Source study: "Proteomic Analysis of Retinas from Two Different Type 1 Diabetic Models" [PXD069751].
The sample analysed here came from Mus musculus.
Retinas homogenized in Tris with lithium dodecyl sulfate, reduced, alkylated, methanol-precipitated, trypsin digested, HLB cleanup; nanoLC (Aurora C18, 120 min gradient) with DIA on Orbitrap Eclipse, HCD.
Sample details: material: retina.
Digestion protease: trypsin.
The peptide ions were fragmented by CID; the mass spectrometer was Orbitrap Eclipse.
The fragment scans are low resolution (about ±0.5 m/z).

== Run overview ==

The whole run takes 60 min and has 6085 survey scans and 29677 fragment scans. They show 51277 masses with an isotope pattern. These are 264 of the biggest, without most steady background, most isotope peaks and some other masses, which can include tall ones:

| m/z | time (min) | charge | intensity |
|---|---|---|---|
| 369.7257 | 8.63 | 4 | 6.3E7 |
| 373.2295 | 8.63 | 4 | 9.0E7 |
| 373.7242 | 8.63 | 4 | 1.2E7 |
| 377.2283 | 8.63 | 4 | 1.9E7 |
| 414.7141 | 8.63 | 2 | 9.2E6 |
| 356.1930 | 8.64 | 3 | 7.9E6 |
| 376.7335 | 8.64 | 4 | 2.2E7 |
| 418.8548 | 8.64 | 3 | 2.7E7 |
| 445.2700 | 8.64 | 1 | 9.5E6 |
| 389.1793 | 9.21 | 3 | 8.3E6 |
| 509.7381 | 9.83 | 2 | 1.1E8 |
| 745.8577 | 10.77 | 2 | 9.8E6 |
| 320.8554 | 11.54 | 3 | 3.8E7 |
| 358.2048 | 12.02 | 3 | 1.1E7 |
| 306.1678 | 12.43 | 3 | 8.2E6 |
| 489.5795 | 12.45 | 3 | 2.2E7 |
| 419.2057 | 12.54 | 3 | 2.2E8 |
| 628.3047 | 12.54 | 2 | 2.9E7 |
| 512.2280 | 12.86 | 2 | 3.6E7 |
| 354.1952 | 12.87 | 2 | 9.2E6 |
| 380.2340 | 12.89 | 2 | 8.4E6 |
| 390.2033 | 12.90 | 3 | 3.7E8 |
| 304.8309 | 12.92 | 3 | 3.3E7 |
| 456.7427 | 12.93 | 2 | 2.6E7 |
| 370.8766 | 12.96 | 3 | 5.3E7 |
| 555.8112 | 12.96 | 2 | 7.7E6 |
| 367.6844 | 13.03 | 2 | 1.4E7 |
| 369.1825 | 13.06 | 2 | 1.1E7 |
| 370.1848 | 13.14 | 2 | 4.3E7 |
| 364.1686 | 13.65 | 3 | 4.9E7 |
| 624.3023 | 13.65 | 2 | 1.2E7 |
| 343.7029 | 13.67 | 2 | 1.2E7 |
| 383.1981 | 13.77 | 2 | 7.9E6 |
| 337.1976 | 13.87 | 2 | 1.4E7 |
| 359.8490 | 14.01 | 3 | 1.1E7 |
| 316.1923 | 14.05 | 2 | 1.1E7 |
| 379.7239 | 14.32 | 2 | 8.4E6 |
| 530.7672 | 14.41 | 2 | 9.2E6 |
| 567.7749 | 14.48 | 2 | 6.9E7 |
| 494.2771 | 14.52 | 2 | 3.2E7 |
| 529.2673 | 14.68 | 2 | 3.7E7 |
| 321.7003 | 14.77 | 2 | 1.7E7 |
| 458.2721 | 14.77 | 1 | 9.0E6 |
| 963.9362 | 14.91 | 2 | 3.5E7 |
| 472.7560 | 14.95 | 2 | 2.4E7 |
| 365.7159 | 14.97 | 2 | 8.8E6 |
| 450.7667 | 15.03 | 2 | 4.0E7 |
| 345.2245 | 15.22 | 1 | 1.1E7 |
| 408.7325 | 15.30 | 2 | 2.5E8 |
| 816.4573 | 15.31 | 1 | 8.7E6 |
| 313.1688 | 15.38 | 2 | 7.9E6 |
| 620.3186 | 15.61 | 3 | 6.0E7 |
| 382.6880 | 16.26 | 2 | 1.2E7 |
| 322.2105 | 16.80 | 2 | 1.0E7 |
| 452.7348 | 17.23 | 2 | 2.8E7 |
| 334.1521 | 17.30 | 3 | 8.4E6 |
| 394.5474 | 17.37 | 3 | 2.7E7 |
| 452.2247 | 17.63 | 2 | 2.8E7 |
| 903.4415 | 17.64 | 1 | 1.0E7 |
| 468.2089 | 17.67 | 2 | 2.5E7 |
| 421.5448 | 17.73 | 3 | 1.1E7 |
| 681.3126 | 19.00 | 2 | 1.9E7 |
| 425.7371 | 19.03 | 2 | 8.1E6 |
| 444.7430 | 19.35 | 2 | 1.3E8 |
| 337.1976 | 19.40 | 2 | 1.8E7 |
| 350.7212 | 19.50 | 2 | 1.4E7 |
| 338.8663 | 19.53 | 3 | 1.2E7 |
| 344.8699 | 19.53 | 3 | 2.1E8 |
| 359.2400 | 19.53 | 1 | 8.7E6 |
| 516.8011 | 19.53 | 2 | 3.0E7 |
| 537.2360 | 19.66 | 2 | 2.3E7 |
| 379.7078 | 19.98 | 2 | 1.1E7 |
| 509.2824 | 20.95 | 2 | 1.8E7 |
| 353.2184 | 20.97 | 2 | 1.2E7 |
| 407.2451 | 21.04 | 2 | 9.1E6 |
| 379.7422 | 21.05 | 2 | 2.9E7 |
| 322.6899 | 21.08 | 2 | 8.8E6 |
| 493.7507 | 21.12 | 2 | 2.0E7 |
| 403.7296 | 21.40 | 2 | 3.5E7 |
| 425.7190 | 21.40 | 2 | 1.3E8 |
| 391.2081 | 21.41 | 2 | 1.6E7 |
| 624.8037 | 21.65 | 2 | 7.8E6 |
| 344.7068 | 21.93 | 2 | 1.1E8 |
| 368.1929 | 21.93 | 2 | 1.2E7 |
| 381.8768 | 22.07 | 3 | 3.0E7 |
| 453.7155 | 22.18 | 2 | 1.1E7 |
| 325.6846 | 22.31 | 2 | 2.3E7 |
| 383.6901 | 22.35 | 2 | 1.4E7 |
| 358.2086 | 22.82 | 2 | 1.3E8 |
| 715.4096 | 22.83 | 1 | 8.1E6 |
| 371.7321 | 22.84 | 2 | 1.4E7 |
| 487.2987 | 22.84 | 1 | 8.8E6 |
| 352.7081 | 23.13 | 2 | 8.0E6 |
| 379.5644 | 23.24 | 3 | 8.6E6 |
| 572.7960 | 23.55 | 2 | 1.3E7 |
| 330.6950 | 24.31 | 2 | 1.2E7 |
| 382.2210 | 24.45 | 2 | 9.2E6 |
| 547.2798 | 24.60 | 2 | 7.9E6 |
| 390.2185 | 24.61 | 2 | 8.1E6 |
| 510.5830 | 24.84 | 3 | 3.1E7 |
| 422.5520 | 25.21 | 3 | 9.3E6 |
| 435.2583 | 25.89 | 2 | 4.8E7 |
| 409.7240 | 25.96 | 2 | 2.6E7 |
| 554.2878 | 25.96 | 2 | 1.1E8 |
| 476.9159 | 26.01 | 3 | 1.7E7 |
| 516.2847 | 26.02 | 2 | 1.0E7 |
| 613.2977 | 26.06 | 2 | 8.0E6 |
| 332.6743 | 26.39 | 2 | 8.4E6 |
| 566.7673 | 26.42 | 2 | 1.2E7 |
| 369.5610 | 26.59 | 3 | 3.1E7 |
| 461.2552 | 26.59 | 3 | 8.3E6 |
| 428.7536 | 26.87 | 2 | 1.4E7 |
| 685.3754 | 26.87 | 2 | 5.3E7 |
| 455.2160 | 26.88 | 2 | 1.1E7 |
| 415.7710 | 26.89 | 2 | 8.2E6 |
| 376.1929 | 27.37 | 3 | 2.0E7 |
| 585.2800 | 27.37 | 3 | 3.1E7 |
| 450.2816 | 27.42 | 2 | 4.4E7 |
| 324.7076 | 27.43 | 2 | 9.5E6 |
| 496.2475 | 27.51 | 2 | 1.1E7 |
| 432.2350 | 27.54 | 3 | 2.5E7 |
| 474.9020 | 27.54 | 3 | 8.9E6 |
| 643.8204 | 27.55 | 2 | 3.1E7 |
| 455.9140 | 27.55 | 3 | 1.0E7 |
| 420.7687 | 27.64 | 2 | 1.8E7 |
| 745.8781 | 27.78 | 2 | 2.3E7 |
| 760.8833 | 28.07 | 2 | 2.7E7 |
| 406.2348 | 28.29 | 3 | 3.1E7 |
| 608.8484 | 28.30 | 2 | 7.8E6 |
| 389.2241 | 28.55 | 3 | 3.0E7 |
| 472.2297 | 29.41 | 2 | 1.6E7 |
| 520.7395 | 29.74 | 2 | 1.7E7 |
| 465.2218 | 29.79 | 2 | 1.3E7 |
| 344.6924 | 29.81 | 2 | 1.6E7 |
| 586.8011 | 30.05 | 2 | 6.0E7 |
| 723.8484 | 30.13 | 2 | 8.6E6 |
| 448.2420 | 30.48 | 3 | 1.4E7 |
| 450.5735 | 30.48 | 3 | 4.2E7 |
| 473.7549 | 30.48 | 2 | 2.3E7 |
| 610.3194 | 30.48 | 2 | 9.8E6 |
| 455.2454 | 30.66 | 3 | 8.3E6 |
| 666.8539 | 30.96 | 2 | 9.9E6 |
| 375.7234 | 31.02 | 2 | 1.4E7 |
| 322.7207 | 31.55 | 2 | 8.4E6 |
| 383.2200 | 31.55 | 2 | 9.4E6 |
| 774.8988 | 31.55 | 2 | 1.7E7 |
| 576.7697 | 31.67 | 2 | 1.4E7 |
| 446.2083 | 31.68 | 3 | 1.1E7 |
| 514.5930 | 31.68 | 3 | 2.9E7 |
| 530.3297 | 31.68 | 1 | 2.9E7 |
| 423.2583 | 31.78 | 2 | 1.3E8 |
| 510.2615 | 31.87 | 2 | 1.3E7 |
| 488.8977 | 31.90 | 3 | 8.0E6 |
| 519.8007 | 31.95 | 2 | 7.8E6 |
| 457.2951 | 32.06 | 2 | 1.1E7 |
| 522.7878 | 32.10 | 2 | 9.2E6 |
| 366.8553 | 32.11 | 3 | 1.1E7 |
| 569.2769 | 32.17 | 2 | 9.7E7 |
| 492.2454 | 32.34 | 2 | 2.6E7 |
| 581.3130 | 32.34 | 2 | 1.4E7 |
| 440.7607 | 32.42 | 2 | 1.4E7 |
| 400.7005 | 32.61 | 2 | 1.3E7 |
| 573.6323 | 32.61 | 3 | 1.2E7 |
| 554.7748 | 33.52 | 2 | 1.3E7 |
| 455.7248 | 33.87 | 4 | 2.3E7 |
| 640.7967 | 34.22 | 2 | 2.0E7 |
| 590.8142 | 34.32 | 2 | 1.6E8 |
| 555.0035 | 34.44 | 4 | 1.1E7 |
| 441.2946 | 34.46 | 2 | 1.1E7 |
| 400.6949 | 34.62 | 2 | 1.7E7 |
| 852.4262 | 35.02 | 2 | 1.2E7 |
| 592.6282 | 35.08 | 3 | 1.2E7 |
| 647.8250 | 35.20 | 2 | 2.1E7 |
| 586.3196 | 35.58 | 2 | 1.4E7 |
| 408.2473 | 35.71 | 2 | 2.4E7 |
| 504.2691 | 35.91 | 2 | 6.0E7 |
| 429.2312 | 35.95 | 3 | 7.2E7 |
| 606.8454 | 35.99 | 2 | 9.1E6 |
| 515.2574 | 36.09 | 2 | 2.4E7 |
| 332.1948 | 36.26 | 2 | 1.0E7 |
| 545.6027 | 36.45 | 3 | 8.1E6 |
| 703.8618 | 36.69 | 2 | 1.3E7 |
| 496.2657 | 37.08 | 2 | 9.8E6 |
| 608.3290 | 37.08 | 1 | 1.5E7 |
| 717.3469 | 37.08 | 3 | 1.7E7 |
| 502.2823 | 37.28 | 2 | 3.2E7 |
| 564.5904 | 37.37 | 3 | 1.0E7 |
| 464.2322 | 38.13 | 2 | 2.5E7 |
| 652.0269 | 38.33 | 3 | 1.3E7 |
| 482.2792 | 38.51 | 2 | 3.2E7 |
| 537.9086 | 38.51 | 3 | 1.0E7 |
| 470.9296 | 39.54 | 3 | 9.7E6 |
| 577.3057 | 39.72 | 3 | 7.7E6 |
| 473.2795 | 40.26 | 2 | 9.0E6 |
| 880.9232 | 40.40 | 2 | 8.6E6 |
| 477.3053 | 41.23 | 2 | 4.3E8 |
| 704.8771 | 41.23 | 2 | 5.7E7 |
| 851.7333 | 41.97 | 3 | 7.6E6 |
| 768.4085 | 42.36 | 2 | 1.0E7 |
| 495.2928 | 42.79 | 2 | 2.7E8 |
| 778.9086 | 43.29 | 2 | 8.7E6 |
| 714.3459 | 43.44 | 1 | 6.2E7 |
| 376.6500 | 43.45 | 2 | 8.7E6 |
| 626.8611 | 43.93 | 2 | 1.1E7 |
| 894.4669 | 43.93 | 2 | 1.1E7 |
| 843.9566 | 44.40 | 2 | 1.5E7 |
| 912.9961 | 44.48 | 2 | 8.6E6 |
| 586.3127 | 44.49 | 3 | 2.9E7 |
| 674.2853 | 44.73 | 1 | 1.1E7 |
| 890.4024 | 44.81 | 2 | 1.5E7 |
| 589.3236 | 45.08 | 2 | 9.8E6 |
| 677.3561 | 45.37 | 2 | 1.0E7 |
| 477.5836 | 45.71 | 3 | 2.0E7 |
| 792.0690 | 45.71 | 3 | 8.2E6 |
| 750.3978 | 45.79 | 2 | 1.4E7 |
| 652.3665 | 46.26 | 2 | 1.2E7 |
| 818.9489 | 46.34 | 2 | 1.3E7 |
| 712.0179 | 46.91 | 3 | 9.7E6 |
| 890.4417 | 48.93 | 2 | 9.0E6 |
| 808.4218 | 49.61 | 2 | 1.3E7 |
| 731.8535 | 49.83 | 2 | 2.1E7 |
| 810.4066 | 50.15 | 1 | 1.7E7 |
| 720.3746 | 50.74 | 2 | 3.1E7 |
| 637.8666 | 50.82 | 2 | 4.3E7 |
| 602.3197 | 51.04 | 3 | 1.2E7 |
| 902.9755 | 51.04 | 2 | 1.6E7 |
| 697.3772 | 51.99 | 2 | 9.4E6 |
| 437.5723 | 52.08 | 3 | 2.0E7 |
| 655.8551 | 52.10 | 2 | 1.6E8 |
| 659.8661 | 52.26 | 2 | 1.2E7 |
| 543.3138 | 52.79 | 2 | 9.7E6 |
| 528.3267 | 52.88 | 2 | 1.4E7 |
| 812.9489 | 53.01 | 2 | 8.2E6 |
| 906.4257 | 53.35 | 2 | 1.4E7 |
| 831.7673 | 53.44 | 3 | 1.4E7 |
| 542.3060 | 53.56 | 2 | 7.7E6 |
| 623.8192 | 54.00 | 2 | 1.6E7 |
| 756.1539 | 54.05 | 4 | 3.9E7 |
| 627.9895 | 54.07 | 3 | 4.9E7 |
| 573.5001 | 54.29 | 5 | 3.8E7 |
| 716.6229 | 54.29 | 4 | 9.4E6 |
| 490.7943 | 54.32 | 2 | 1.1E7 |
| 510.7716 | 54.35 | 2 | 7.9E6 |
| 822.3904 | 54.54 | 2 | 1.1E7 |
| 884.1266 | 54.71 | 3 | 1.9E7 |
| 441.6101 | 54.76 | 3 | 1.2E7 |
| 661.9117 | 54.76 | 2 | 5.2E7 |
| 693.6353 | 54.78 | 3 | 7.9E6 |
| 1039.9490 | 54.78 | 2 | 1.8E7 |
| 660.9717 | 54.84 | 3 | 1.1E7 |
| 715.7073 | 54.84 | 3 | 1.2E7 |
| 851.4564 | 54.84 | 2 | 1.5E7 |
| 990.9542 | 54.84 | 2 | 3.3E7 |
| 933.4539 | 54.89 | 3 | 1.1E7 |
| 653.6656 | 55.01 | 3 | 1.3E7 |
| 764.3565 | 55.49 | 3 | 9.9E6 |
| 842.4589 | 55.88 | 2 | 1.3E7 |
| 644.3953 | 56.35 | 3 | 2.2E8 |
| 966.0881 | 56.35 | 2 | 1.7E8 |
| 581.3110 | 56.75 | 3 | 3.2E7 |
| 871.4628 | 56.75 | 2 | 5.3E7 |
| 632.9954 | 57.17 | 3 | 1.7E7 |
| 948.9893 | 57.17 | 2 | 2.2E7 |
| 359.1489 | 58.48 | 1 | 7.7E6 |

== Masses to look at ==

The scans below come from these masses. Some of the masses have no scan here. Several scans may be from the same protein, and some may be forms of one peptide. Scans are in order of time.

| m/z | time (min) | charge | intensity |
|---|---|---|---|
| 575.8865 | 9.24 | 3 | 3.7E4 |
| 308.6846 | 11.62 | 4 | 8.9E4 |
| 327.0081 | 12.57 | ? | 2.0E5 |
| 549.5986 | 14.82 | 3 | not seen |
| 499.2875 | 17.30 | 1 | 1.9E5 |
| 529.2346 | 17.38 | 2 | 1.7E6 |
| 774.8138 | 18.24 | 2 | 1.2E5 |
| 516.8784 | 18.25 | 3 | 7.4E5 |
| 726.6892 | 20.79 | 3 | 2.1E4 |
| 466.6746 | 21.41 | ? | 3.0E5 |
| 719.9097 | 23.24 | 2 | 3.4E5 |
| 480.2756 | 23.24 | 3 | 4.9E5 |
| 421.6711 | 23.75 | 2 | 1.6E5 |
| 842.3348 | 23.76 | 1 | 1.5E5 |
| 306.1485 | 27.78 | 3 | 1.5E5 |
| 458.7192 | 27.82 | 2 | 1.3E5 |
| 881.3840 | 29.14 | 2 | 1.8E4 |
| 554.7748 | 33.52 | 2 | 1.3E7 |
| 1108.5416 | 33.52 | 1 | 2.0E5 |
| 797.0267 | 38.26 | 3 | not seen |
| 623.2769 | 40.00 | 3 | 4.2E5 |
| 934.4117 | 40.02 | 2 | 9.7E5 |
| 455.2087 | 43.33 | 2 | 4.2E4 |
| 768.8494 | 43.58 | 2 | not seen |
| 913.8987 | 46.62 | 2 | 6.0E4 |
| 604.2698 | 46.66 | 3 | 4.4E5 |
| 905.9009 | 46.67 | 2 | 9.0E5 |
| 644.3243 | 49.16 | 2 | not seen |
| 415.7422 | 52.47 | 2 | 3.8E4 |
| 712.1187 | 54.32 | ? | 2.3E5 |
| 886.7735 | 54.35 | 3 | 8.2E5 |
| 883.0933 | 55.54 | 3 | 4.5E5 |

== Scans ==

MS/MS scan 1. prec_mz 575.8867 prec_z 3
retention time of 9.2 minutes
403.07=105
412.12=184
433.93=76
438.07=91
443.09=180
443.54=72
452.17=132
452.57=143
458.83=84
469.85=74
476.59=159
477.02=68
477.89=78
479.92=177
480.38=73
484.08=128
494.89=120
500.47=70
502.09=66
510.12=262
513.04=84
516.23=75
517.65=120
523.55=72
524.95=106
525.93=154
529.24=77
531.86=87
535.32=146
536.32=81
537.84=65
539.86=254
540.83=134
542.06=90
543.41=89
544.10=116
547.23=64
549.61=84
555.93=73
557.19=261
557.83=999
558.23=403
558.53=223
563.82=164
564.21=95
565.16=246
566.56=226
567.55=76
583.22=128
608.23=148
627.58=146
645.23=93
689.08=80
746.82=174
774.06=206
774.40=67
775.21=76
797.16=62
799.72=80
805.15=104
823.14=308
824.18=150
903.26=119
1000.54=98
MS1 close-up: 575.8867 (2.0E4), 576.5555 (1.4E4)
Candidate: KEEEEEEDEDDDSK - near certain, 99%
Source protein: Chromodomain-helicase-DNA-binding protein 4 (Chd4, Q6PDQ2)
Identified fragments: y7 = 823.14, y7^2 = 412.12, b12^2 = 746.82, y8^2 = 476.59, y7 13C = 824.18, b7^2 = 452.17, b7 = 903.26, b5 = 645.23, b4 = 516.23, b6 = 774.40

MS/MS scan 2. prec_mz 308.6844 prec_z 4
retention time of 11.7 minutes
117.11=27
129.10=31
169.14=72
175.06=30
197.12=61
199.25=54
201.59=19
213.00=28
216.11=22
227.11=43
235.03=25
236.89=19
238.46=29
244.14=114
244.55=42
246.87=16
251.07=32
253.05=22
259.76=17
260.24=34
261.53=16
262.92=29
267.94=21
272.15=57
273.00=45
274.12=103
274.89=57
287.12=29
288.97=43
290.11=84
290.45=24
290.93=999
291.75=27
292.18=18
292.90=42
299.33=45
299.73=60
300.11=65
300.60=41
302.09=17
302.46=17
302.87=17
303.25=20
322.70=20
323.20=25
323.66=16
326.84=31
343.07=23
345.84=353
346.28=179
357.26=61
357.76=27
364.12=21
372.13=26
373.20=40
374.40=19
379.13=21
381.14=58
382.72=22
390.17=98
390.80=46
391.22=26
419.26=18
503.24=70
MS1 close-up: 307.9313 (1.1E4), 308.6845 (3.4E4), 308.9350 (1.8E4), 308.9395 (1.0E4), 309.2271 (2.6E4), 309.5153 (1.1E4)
Candidate: PVPPKPESKPR - very likely, 95%
Source protein: High mobility group nucleosome-binding domain-containing protein 3 (Hmgn3, Q9DCB1)
Identified fragments: y9^3 = 345.84, y4^2 = 244.14, b2 = 197.12, y2 = 272.15, y1 = 175.06

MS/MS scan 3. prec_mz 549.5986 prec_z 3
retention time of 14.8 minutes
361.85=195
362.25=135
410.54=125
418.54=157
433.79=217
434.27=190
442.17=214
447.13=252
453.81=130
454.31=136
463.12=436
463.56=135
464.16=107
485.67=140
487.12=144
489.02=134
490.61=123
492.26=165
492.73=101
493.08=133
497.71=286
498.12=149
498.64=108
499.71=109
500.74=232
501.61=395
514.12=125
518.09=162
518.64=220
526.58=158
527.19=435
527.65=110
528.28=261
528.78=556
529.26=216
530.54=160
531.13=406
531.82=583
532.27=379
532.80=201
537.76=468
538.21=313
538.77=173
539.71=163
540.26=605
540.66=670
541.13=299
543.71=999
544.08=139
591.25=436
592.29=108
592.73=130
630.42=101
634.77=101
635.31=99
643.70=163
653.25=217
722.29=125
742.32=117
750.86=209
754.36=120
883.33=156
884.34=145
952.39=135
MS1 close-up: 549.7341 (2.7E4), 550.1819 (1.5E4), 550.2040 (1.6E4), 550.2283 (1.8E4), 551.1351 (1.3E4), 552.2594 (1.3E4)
Candidate: VDHTTVTGNMQTSQK - near certain, 99%
Source protein: G protein-regulated inducer of neurite outgrowth 1 (Gprin1, Q3UNH4)
Identified fragments: precursor-H2O^3 = 543.71, b10^2 = 528.78, y5 = 591.25, y4 or b9^2 = 463.12, y9^2 = 497.71, y8^2 = 447.13, b6 = 653.25, b14^2 = 750.86, y3 = 362.25, b11^2 = 592.73, y6 = 722.29, b7 = 754.36, y5 13C = 592.29

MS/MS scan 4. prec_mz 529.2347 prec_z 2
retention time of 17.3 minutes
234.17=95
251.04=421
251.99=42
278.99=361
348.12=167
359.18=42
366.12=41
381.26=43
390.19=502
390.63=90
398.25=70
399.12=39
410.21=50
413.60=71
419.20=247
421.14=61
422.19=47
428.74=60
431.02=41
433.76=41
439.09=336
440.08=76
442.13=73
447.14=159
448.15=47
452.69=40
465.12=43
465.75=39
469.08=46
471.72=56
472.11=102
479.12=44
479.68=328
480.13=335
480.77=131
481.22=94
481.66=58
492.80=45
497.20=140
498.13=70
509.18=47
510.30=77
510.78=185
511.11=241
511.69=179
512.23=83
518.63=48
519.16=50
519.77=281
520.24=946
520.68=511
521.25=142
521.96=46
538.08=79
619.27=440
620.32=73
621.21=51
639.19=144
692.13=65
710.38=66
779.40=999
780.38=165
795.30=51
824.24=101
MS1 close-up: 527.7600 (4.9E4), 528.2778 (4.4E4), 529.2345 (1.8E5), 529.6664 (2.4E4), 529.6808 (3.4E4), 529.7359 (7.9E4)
Candidate: DYC[+57.0215]VTANSK - near certain, 99%
Source protein: L-lactate dehydrogenase A chain (Ldha, P06151)
Identified fragments: y7 = 779.40, precursor-H2O^2 = 520.68, y7^2 = 390.19, y6 = 619.27, a2 = 251.04, b2 = 278.99, b3 = 439.09, y4 = 419.20, y3 = 348.12, y7 13C = 780.38, b5 = 639.19, b7 = 824.24, y2 = 234.17, b4 = 538.08, b3 13C = 440.08, y6 13C = 620.32, b6 = 710.38, b3-H2O = 421.14, y8^2 = 471.72

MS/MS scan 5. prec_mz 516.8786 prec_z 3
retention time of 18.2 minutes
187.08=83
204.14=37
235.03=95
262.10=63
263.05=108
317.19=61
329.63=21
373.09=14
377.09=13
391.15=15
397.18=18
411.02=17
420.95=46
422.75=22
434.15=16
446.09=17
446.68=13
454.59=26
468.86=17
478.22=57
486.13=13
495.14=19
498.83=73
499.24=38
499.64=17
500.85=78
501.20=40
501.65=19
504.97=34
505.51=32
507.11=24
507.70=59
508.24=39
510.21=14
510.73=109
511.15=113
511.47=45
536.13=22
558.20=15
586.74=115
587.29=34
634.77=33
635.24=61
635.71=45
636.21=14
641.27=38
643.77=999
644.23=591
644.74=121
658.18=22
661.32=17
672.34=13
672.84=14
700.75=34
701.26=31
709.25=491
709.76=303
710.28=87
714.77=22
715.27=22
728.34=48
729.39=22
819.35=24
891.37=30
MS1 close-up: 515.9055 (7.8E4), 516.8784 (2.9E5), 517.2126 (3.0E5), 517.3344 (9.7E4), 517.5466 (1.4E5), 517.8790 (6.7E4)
Candidate: MMNGSHYSYSESR - near certain, 99%
Source protein: Parkinson disease protein 7 homolog (Park7, Q99LX0)
Identified fragments: y11^2 = 643.77, y12^2 = 709.25, y10^2 = 586.74, precursor-H2O^3 = 511.15, b2 = 263.05, a2 = 235.03, y2 = 262.10, y4 = 478.22, y6 = 728.34, y5 = 641.27, y7 = 891.37, y6 13C = 729.39, b6 = 658.18, b6^2 = 329.63

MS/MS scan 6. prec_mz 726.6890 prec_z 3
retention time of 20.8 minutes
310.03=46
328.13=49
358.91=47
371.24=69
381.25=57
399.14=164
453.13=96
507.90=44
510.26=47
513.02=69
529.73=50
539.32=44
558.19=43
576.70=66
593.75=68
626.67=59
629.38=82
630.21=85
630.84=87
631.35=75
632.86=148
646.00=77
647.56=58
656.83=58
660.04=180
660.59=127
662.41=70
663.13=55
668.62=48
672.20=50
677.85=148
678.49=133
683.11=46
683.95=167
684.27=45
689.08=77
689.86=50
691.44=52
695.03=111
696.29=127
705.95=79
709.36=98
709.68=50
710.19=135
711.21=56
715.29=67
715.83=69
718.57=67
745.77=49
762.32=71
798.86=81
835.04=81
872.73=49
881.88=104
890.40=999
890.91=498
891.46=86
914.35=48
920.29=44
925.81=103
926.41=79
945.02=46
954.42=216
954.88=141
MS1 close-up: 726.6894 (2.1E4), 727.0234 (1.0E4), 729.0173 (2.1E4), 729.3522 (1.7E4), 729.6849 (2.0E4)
Candidate: GAAAGAPSGSGAHGVSGVVGGGSAPDK - very likely, 90%
Source protein: BTB/POZ domain-containing protein KCTD8 (Kctd8, Q50H33)
Identified fragments: y21^2 = 890.40, y23^2 = 954.42, b6 = 399.14, y24^3 = 660.59, b18^2 = 696.29, y22^2 = 925.81, b10-H2O = 709.36, y19^2 = 798.86, y15^2 = 662.41, b5 = 328.13

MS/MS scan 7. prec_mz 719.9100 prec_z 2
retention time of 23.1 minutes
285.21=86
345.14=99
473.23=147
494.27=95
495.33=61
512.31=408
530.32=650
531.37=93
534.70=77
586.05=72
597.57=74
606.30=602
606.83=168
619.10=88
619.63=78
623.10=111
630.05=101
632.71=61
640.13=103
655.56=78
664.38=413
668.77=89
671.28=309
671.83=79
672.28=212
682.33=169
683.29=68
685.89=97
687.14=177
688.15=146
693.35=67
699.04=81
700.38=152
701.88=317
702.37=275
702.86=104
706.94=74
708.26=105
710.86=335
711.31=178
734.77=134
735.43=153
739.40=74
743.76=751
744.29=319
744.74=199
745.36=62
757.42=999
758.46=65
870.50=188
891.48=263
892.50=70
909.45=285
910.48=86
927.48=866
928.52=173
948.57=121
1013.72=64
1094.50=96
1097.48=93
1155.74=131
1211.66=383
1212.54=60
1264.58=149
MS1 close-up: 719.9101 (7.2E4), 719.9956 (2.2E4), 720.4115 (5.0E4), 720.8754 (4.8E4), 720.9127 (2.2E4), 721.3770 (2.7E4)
Candidate: QVRAADPDLKGLR - likely, 65%; PEERPSVRSILR - long shot, 10%
Different peptides fit this precursor.
Source protein: Isoform 2 of Coiled-coil domain-containing protein 162 (Ccdc162, Q0VG85-2), if the peptide is right
Identified fragments for the leading candidate: y11^2 = 606.30, y11 = 1211.66, precursor-H2O^2 = 710.86, b12 = 1264.58, y4 = 473.23, b9-H2O = 948.57, y3 = 345.14, b10 = 1094.50, y11-H2O^2 = 597.57, y11 13C = 1212.54

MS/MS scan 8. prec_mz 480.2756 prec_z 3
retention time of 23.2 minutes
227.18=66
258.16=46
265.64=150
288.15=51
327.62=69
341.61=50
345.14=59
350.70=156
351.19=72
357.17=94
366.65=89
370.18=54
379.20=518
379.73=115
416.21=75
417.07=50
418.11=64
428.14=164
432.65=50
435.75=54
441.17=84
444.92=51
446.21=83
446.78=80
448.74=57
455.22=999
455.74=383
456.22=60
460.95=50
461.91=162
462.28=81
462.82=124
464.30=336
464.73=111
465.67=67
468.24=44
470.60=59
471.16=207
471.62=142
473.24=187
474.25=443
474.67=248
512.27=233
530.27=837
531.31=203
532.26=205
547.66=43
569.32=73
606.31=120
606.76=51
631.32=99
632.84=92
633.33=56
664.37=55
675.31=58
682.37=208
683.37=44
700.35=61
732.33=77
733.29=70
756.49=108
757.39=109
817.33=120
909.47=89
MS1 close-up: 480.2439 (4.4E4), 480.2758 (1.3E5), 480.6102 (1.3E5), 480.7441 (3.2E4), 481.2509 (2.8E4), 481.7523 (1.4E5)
Candidate: QVRAADPDLKGLR - very likely, 95%
Source protein: Isoform 2 of Coiled-coil domain-containing protein 162 (Ccdc162, Q0VG85-2)
Identified fragments: b4 = 455.22, precursor-H2O^3 = 474.25, y4 = 473.24, y11^2 = 606.31, b12^2 = 632.84, y5-NH3 = 569.32, y6^2 = 351.19, y3 = 345.14, y2 = 288.15

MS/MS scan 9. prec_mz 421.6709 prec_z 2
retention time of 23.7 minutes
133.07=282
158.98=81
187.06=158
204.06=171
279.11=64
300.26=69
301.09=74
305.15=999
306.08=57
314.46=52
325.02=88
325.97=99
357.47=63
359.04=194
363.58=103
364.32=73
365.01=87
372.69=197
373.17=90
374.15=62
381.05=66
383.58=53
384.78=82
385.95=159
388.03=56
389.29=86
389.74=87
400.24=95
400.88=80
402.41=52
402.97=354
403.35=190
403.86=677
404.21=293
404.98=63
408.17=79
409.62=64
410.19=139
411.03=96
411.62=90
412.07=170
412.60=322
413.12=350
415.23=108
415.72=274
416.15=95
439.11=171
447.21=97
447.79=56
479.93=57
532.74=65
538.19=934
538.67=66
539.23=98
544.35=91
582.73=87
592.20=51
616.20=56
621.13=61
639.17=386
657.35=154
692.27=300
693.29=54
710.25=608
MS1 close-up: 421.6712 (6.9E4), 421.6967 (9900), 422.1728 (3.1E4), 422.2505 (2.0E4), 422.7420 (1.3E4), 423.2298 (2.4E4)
Compared with scan 4, the neutral mass is about 215.13 Da lighter. Recurring here: scan 4's b2, b3, b4, b5 and b6. Moved by the same mass: that scan's y3 to 133.07 (y1 here), y4 to 204.06 (y2 here), y6 to 404.21 (y4 here).
Candidate: DYC[+57.0215]VTAN - near certain, 98%
Source protein: L-lactate dehydrogenase A chain (Ldha, P06151)
Identified fragments: y3 = 305.15, b4 = 538.19, b6 = 710.25, b5 = 639.17, precursor-H2O^2 = 413.12, b6-H2O = 692.27, y4 = 404.21, y1 = 133.07, y2 = 204.06, b3 = 439.11, y2-NH3 = 187.06, b2 = 279.11, b5-H2O = 621.13, b6-H2O 13C = 693.29

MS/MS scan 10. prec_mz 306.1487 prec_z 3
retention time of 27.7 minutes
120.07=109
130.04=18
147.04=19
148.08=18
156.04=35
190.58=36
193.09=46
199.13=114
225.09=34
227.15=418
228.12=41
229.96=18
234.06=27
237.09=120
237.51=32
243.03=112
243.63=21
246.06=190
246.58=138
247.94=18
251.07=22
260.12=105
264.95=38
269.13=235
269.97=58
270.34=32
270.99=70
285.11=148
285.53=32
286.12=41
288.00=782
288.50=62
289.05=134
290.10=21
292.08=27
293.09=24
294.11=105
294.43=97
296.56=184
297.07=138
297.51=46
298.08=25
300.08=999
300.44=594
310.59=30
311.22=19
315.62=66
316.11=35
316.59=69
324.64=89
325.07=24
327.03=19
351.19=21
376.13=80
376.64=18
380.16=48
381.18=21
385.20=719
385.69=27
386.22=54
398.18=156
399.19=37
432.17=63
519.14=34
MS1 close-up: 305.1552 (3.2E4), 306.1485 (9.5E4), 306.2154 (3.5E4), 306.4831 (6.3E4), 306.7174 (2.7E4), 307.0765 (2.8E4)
Candidate: FHFSEIH - near certain, 99%
Source protein: Gamma-crystallin B (Crygb, P04344)
Identified fragments: precursor-H2O^3 = 300.08, y6^2 = 385.20, y2 = 269.13, y3 = 398.18, b2 = 285.11, y4^2 = 243.03, imm(F) = 120.07, b4^2 = 260.12, b5^2 = 324.64, b3 = 432.17, y3 13C = 399.19, y1 = 156.04, b4 = 519.14

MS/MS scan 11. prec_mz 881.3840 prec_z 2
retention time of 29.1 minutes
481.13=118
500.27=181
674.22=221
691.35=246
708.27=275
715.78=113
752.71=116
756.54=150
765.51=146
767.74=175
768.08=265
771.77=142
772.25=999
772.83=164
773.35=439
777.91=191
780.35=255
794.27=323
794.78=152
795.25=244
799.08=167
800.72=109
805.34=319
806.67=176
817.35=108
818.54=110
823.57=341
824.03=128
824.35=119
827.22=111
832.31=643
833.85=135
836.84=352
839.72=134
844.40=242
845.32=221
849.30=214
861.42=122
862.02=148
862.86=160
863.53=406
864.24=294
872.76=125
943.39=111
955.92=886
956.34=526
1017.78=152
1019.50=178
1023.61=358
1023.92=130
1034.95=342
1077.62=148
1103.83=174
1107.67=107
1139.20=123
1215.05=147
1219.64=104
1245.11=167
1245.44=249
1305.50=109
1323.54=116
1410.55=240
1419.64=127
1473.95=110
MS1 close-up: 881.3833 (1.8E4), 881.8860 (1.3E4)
Candidate: NLDSSPETSSSMSSVPH - very likely, 90%
Source protein: DmX-like protein 2 (Dmxl2, Q8BPN8)
Identified fragments: y15^2 = 768.08, y12 = 1245.44, b8 = 844.40, b14 = 1410.55, b5-NH3 = 500.27, y10 = 1019.50, y14 = 1419.64, b13 = 1323.54, b13-H2O = 1305.50

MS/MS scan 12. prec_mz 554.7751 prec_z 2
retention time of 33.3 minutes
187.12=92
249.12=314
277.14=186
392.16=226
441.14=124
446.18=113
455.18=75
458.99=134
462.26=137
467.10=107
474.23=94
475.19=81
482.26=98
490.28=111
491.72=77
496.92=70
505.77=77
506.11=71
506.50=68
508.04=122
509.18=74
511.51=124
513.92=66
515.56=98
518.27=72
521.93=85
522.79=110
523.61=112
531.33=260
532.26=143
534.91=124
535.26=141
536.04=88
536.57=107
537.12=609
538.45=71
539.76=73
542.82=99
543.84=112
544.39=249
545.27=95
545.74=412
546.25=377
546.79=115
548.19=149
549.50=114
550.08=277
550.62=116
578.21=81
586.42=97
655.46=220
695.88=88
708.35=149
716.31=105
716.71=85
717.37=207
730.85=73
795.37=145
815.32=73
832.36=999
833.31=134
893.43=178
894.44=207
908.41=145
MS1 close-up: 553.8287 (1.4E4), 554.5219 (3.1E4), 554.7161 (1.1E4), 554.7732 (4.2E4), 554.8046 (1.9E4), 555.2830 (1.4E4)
Candidate: YLDWGAANAK - very likely, 90%
Source protein: Gamma-crystallin B (Crygb, P04344)
Identified fragments: y8 = 832.36, precursor-H2O^2 = 545.74, a2 = 249.12, y6 = 531.33, b3 = 392.16, y7 = 717.37, b2 = 277.14, y8 13C = 833.31, y5 = 474.23, b4 = 578.21, y8-NH3 = 815.32

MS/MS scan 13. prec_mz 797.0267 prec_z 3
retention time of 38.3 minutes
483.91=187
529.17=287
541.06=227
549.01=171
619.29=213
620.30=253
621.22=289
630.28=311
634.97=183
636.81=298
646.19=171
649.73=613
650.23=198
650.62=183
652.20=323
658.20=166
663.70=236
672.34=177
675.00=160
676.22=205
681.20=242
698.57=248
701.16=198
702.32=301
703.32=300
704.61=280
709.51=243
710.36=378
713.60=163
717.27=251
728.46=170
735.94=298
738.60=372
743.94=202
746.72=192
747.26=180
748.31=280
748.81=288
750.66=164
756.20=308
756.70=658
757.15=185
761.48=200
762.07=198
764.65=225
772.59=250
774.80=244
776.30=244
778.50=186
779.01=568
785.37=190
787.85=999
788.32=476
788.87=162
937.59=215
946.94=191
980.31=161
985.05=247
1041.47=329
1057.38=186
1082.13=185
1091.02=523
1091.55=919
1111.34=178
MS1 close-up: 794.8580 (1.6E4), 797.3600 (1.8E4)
Candidate: TLSQSSESGTLPSGPPGHTMEVSC - likely, 80%
Source protein: Protein NDRG2 (Ndrg2, Q9QYG0), if the peptide is right
Identified fragments: b11 = 1091.55, y15^2 = 756.70, y13^2 = 649.73, b22^2 = 1091.02, b21^2 = 1041.47, y16^2 = 785.37, y10 = 1057.38

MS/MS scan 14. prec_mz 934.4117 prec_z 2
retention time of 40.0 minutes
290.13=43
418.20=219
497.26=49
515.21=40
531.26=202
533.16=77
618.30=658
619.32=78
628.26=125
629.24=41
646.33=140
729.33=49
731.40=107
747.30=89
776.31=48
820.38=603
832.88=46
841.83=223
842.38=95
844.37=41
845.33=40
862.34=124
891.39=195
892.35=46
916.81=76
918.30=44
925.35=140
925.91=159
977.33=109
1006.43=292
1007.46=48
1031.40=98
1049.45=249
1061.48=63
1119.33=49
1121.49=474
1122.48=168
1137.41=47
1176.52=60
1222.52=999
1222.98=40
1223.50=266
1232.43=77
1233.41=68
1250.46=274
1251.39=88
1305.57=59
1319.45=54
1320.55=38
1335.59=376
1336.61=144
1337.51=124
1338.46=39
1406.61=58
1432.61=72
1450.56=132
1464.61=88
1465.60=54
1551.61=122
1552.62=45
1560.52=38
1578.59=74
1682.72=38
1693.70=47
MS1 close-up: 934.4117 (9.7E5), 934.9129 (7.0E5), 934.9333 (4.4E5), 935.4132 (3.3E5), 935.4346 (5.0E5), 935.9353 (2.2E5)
Candidate: GQMSEITDDC[+57.0215]LSLQDR - near certain, 99%
Source protein: Gamma-crystallin B (Crygb, P04344)
Identified fragments: y10 = 1222.52, y5 = 618.30, y9 = 1121.49, y11 = 1335.59, y8 = 1006.43, b11 = 1250.46, y14^2 = 841.83, y3 = 418.20, y4 = 531.26, y7 = 891.39, y9 13C = 1122.48, y11 13C = 1336.61, b6 = 646.33, precursor-H2O^2 = 925.35, b13 = 1450.56, b6-H2O = 628.26, b8 = 862.34, y13 = 1551.61, b9 = 977.33, y6 = 731.40, b7 = 747.30, y12 = 1464.61, b11 13C = 1251.39, y5 13C = 619.32, b11-H2O = 1232.43, b5 = 533.16, b14 = 1578.59, b13-H2O = 1432.61, y12 13C = 1465.60, b12-H2O = 1319.45, b10-H2O = 1119.33, b7-H2O = 729.33, y8 13C = 1007.46, y13^2 = 776.31, b15 = 1693.70, b10 = 1137.41, y14-H2O^2 = 832.88, y7 13C = 892.35, y13 13C = 1552.62, y2 = 290.13, b8-H2O = 844.37, b5-H2O = 515.21, b14-H2O = 1560.52, y14 = 1682.72

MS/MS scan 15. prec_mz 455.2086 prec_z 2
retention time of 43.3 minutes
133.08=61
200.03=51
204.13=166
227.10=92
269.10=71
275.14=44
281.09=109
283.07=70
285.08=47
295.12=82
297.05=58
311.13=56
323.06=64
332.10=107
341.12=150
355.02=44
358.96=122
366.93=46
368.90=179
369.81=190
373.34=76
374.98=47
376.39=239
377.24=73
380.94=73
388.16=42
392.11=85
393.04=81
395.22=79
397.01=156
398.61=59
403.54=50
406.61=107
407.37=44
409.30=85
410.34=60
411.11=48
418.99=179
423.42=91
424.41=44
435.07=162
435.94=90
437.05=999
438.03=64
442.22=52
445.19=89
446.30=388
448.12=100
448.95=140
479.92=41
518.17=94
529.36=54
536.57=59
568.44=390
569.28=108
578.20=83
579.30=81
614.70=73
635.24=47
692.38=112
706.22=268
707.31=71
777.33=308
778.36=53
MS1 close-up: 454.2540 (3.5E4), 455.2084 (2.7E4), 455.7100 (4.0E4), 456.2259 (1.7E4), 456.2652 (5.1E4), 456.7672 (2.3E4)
Against scan 12, this peptide measures about 199.13 Da lighter. The peaks in common include scan 12's b3 and b4. Shifted by that mass: scan 12's y5 to 275.14 (y3 here), y6 to 332.10 (y4 here), y7 to 518.17 (y5 here).
Candidate: YLDWGAAN - very likely, 95%
Source protein: Gamma-crystallin B (Crygb, P04344)
Identified fragments: precursor-H2O^2 = 446.30, b7 = 777.33, b6 = 706.22, y2 = 204.13, y4 = 332.10, y5 = 518.17, b3 = 392.11, b4 = 578.20, b6 13C = 707.31, y1 = 133.08, b7 13C = 778.36, b5 = 635.24, y3 = 275.14

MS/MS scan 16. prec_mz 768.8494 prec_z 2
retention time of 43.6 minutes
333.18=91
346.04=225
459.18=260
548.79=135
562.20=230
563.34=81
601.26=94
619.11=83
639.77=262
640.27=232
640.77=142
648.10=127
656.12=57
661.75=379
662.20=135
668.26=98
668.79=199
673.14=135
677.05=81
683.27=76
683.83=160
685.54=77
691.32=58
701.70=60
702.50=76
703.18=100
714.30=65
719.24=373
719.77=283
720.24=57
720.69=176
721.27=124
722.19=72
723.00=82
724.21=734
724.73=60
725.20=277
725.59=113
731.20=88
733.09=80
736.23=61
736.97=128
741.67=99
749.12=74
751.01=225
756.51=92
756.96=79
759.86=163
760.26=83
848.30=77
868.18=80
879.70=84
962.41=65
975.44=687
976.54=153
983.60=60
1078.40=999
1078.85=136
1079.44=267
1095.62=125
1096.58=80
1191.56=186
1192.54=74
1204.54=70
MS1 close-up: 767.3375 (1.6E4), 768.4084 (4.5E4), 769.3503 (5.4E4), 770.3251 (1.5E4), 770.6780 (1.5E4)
Candidate: DVMICPDTSLEDAK - near certain, 99%
Source protein: Parkinson disease protein 7 homolog (Park7, Q99LX0)
Identified fragments: y10 = 1078.40, y9 = 975.44, y12^2 = 661.75, b4 = 459.18, b5 = 562.20, b3 = 346.04, y11 = 1191.56, precursor-H2O^2 = 759.86, y9 13C = 976.54, y6 = 662.20, y3 = 333.18, b5 13C = 563.34, y11 13C = 1192.54, b11 = 1204.54, b9 = 962.41

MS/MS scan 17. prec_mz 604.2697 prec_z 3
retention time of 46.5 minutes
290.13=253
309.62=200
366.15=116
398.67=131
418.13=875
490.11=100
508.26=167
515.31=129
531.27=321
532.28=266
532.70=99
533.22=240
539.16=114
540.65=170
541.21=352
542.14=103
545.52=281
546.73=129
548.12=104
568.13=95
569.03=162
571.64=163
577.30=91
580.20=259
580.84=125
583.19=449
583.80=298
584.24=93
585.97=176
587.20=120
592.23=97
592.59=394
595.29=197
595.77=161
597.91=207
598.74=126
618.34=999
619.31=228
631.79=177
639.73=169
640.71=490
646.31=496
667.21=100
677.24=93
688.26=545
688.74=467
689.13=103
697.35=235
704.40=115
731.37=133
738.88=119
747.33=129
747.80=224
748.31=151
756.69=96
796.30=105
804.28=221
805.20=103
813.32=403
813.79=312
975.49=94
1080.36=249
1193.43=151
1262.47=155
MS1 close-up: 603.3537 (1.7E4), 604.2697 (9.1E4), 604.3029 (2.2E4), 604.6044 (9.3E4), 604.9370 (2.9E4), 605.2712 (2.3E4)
Against scan 14, the neutral mass is about 57.02 Da lighter. Shared peaks include scan 14's b6, b7, y2, y3, y4, y5 and y6. Shifted by that mass, divided by the ion's charge: that scan's b10 to 1080.36, b11 to 1193.43, y13^2 to 747.80, y14^2 to 813.32.
Candidate: GQMSEITDDCLSLQDR - near certain, 99%
Source protein: Gamma-crystallin B (Crygb, P04344)
Identified fragments: y5 = 618.34, y3 = 418.13, b13-H2O^2 = 688.26, b6 = 646.31, b12^2 = 640.71, y10^2 = 583.19, y14^2 = 813.32, y4 = 531.27, y2 = 290.13, b10 = 1080.36, b13^2 = 697.35, y5 13C = 619.31, y13^2 = 747.80, y5^2 = 309.62, b10^2 = 540.65, y11^2 = 639.73, b12-H2O = 1262.47, b11 = 1193.43, y6 = 731.37, b7 = 747.33, y12^2 = 704.40, y9^2 = 532.70

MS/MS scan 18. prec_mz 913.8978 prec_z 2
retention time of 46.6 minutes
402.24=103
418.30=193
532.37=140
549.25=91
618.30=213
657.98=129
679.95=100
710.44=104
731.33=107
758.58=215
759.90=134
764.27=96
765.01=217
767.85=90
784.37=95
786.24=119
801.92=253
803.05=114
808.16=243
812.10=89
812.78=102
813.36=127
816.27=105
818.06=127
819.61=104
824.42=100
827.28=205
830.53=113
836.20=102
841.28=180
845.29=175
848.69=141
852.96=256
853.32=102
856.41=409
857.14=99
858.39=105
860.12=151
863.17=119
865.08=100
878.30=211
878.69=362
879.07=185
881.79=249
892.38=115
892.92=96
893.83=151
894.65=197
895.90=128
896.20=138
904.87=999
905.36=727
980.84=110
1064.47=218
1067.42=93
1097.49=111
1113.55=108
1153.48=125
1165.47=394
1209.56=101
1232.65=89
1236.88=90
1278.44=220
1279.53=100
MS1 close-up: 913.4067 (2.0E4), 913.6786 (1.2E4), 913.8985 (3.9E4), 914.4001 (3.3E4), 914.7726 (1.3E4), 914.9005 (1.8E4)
Relative to scan 17, the neutral mass is about 15.99 Da heavier. Recurring here: scan 17's y3, y5 and y6. Moved by the same mass: scan 17's b11 to 1209.56.
Candidate: GQM[+15.9949]SEITDDCLSLQDR - likely, 80%
Source protein: Gamma-crystallin B (Crygb, P04344), if the peptide is right
Identified fragments: precursor-H2O^2 = 904.87, y10 = 1165.47, b12-H2O or y11 = 1278.44, y9 = 1064.47, y5 = 618.30, b8 = 878.30, y3 = 418.30, y6 = 731.33, b11 = 1209.56, b5 = 549.25

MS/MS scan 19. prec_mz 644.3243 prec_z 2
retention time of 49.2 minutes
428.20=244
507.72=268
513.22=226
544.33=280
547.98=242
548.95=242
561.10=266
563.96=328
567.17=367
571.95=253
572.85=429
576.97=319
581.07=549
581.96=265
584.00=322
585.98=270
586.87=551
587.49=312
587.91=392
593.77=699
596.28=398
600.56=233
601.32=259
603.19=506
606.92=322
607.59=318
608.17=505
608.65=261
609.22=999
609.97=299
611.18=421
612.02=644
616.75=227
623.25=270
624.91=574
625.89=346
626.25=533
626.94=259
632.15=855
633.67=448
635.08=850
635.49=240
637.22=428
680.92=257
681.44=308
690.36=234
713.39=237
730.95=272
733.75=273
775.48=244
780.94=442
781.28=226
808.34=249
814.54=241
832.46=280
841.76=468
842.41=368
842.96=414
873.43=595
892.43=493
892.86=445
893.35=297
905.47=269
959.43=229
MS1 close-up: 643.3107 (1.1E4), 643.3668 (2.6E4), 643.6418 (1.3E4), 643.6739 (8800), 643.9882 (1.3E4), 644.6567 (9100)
Candidate: SC[+57.0215]LLVC[+57.0215]RHSR - long shot, 35%
Source protein: Uncharacterized protein (Gm10735, Q3US96), if the peptide is right
Identified fragments: precursor-H2O^2 = 635.08, y6 = 814.54

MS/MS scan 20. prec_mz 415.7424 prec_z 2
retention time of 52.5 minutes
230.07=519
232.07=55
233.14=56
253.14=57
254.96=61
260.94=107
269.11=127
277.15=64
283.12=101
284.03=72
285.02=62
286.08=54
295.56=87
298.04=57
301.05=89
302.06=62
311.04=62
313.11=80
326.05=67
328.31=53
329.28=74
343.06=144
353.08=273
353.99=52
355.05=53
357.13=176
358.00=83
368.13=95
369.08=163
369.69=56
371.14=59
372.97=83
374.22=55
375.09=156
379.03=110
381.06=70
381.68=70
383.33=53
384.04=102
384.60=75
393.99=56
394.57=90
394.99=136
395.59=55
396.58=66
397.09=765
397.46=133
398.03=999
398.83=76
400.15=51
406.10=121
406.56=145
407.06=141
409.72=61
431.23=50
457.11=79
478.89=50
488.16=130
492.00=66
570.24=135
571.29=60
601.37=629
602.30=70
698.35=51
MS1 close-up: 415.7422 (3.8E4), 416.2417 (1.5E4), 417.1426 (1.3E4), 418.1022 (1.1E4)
Candidate: LFIGGLPN - near certain, 99%
Source protein: Splicing factor U2AF 65 kDa subunit (U2af2, P26369)
Identified fragments: b6 = 601.37, y2 = 230.07, precursor-H2O^2 = 406.56, y3 = 343.06, y6 = 570.24, b5 = 488.16, b2 = 260.94, y5 = 457.11, b6 13C = 602.30, y3-NH3 = 326.05, y6 13C = 571.29, a2 = 233.14, b3 = 374.22, b7 = 698.35, y4 = 400.15, b4 = 431.23

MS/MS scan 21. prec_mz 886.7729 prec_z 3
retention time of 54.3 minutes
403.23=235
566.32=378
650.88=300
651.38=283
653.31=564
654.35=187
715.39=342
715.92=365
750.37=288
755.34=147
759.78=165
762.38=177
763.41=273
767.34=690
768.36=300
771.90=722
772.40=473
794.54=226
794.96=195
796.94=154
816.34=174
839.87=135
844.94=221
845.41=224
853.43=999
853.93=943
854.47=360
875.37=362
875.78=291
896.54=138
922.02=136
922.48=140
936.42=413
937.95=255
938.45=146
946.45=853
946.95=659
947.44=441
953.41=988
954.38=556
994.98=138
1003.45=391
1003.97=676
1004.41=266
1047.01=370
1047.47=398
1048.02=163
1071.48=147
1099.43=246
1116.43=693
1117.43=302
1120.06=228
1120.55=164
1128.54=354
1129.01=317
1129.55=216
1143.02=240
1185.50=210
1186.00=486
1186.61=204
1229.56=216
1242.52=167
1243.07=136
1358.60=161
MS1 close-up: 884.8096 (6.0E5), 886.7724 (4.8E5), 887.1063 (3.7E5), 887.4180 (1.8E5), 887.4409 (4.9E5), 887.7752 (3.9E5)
Candidate: GIIQHAPNLENIELYWNSYNNR - very likely, 90%
Source protein: Protein NDRG2 (Ndrg2, Q9QYG0)
Identified fragments: b15^2 = 853.43, y7 = 953.41, b16^2 = 946.45, b14^2 = 771.90, y8 = 1116.43, y6 = 767.34, b17^2 = 1003.97, y5 = 653.31, y7 13C = 954.38, b20^2 = 1186.00, b18^2 = 1047.47, y4 = 566.32, b19^2 = 1128.54, b13^2 = 715.39, y8 13C = 1117.43, y6 13C = 768.36, b12^2 = 650.88, b14-NH3^2 or b14-H2O^2 = 763.41, b16-NH3^2 or b16-H2O^2 = 937.95, y8-NH3 = 1099.43, y3 = 403.23, b15-NH3^2 or b15-H2O^2 = 844.94, y9 = 1229.56, y5 13C = 654.35, b21^2 = 1242.52, y10 = 1358.60, b17-NH3^2 or b17-H2O^2 = 994.98

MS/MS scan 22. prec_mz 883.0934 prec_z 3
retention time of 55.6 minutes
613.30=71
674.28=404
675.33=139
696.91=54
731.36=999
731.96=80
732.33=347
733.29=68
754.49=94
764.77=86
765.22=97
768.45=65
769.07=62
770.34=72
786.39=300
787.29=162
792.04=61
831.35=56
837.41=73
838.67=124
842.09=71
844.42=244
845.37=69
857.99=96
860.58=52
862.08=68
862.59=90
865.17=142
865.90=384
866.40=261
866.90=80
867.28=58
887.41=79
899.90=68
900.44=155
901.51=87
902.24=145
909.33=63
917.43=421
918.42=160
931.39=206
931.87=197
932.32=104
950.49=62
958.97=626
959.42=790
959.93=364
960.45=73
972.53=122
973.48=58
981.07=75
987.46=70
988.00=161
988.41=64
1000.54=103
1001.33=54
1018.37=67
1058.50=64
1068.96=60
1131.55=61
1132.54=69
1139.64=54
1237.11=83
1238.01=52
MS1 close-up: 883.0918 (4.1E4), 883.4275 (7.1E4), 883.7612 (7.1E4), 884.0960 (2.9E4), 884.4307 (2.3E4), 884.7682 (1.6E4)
Candidate: ITGTNAEVMPAQWEFQIGPCEGIR - very likely, 90%
Source protein: Glutamine synthetase (Glul, P15105)
Identified fragments: y7 = 731.36, b17^2 = 959.42, b9 = 917.43, y6 = 674.28, y15^2 = 865.90, b8 = 786.39, y8 = 844.42, y16^2 = 931.39, b8 13C = 787.29, b9 13C = 918.42, b9-NH3 = 900.44, y6 13C = 675.33, b15^2 = 838.67, y9 = 972.53, b14^2 = 765.22, b9-NH3 13C = 901.51, b23^2 = 1237.11, y17^2 = 981.07, b18^2 = 987.46, y8 13C = 845.37, b8-H2O = 768.45, y9 13C = 973.48

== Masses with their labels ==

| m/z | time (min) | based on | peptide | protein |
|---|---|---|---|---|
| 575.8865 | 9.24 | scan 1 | KEEEEEEDEDDDSK | Chd4 |
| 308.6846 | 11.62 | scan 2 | PVPPKPESKPR | Hmgn3 |
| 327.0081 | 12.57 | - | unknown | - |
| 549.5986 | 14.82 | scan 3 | VDHTTVTGNMQTSQK | Gprin1 |
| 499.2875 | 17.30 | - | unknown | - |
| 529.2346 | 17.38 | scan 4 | DYC[+57.0215]VTANSK | Ldha |
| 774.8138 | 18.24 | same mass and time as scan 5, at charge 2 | MMNGSHYSYSESR | Park7 |
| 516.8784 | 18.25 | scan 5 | MMNGSHYSYSESR | Park7 |
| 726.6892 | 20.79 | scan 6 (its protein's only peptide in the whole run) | GAAAGAPSGSGAHGVSGVVGGGSAPDK | Kctd8 (rests on one peptide) |
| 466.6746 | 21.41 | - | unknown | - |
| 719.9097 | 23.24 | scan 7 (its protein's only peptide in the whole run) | QVRAADPDLKGLR (uncertain) | Ccdc162, if the peptide is right (rests on one peptide) |
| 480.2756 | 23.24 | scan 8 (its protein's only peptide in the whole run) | QVRAADPDLKGLR | Ccdc162 (rests on one peptide) |
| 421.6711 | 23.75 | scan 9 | DYC[+57.0215]VTAN | Ldha |
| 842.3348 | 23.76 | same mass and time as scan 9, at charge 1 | DYC[+57.0215]VTAN | Ldha |
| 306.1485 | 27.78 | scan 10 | FHFSEIH | Crygb |
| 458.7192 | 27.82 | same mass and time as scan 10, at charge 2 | FHFSEIH | Crygb |
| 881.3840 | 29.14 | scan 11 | NLDSSPETSSSMSSVPH | Dmxl2 |
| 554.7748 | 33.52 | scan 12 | YLDWGAANAK | Crygb |
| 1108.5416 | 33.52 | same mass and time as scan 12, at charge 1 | YLDWGAANAK | Crygb |
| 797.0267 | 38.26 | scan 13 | TLSQSSESGTLPSGPPGHTMEVSC (uncertain) | Ndrg2, if the peptide is right |
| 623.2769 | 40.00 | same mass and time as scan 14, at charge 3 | GQMSEITDDC[+57.0215]LSLQDR | Crygb |
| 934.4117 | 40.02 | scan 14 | GQMSEITDDC[+57.0215]LSLQDR | Crygb |
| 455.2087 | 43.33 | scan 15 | YLDWGAAN | Crygb |
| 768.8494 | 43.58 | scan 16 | DVMICPDTSLEDAK | Park7 |
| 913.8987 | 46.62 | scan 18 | GQM[+15.9949]SEITDDCLSLQDR (uncertain) | Crygb, if the peptide is right |
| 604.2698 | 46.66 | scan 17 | GQMSEITDDCLSLQDR | Crygb |
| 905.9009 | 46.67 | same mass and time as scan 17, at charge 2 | GQMSEITDDCLSLQDR | Crygb |
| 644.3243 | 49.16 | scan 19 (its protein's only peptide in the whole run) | SC[+57.0215]LLVC[+57.0215]RHSR (only a guess) | Uncharacterized protein (Q3US96), if the peptide is right (rests on one peptide) |
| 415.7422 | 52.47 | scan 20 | LFIGGLPN | U2af2 |
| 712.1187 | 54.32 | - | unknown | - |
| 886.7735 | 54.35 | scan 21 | GIIQHAPNLENIELYWNSYNNR | Ndrg2 |
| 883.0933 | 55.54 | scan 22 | ITGTNAEVMPAQWEFQIGPCEGIR | Glul |

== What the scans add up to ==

- Scans 4 and 9: 2 peptides of L-lactate dehydrogenase A chain (Ldha, P06151). These scans cover residues 82-90 of its 332 residues.
- Scans 5 and 16: 2 peptides of Parkinson disease protein 7 homolog (Park7, Q99LX0). These scans cover residues 49-62 and 133-145 of its 189 residues.
- Scans 10, 12, 14, 15 and 17: 4 peptides of Gamma-crystallin B (Crygb, P04344). These scans cover residues 101-123 and 155-164 of its 175 residues. Scan 18 may belong here too.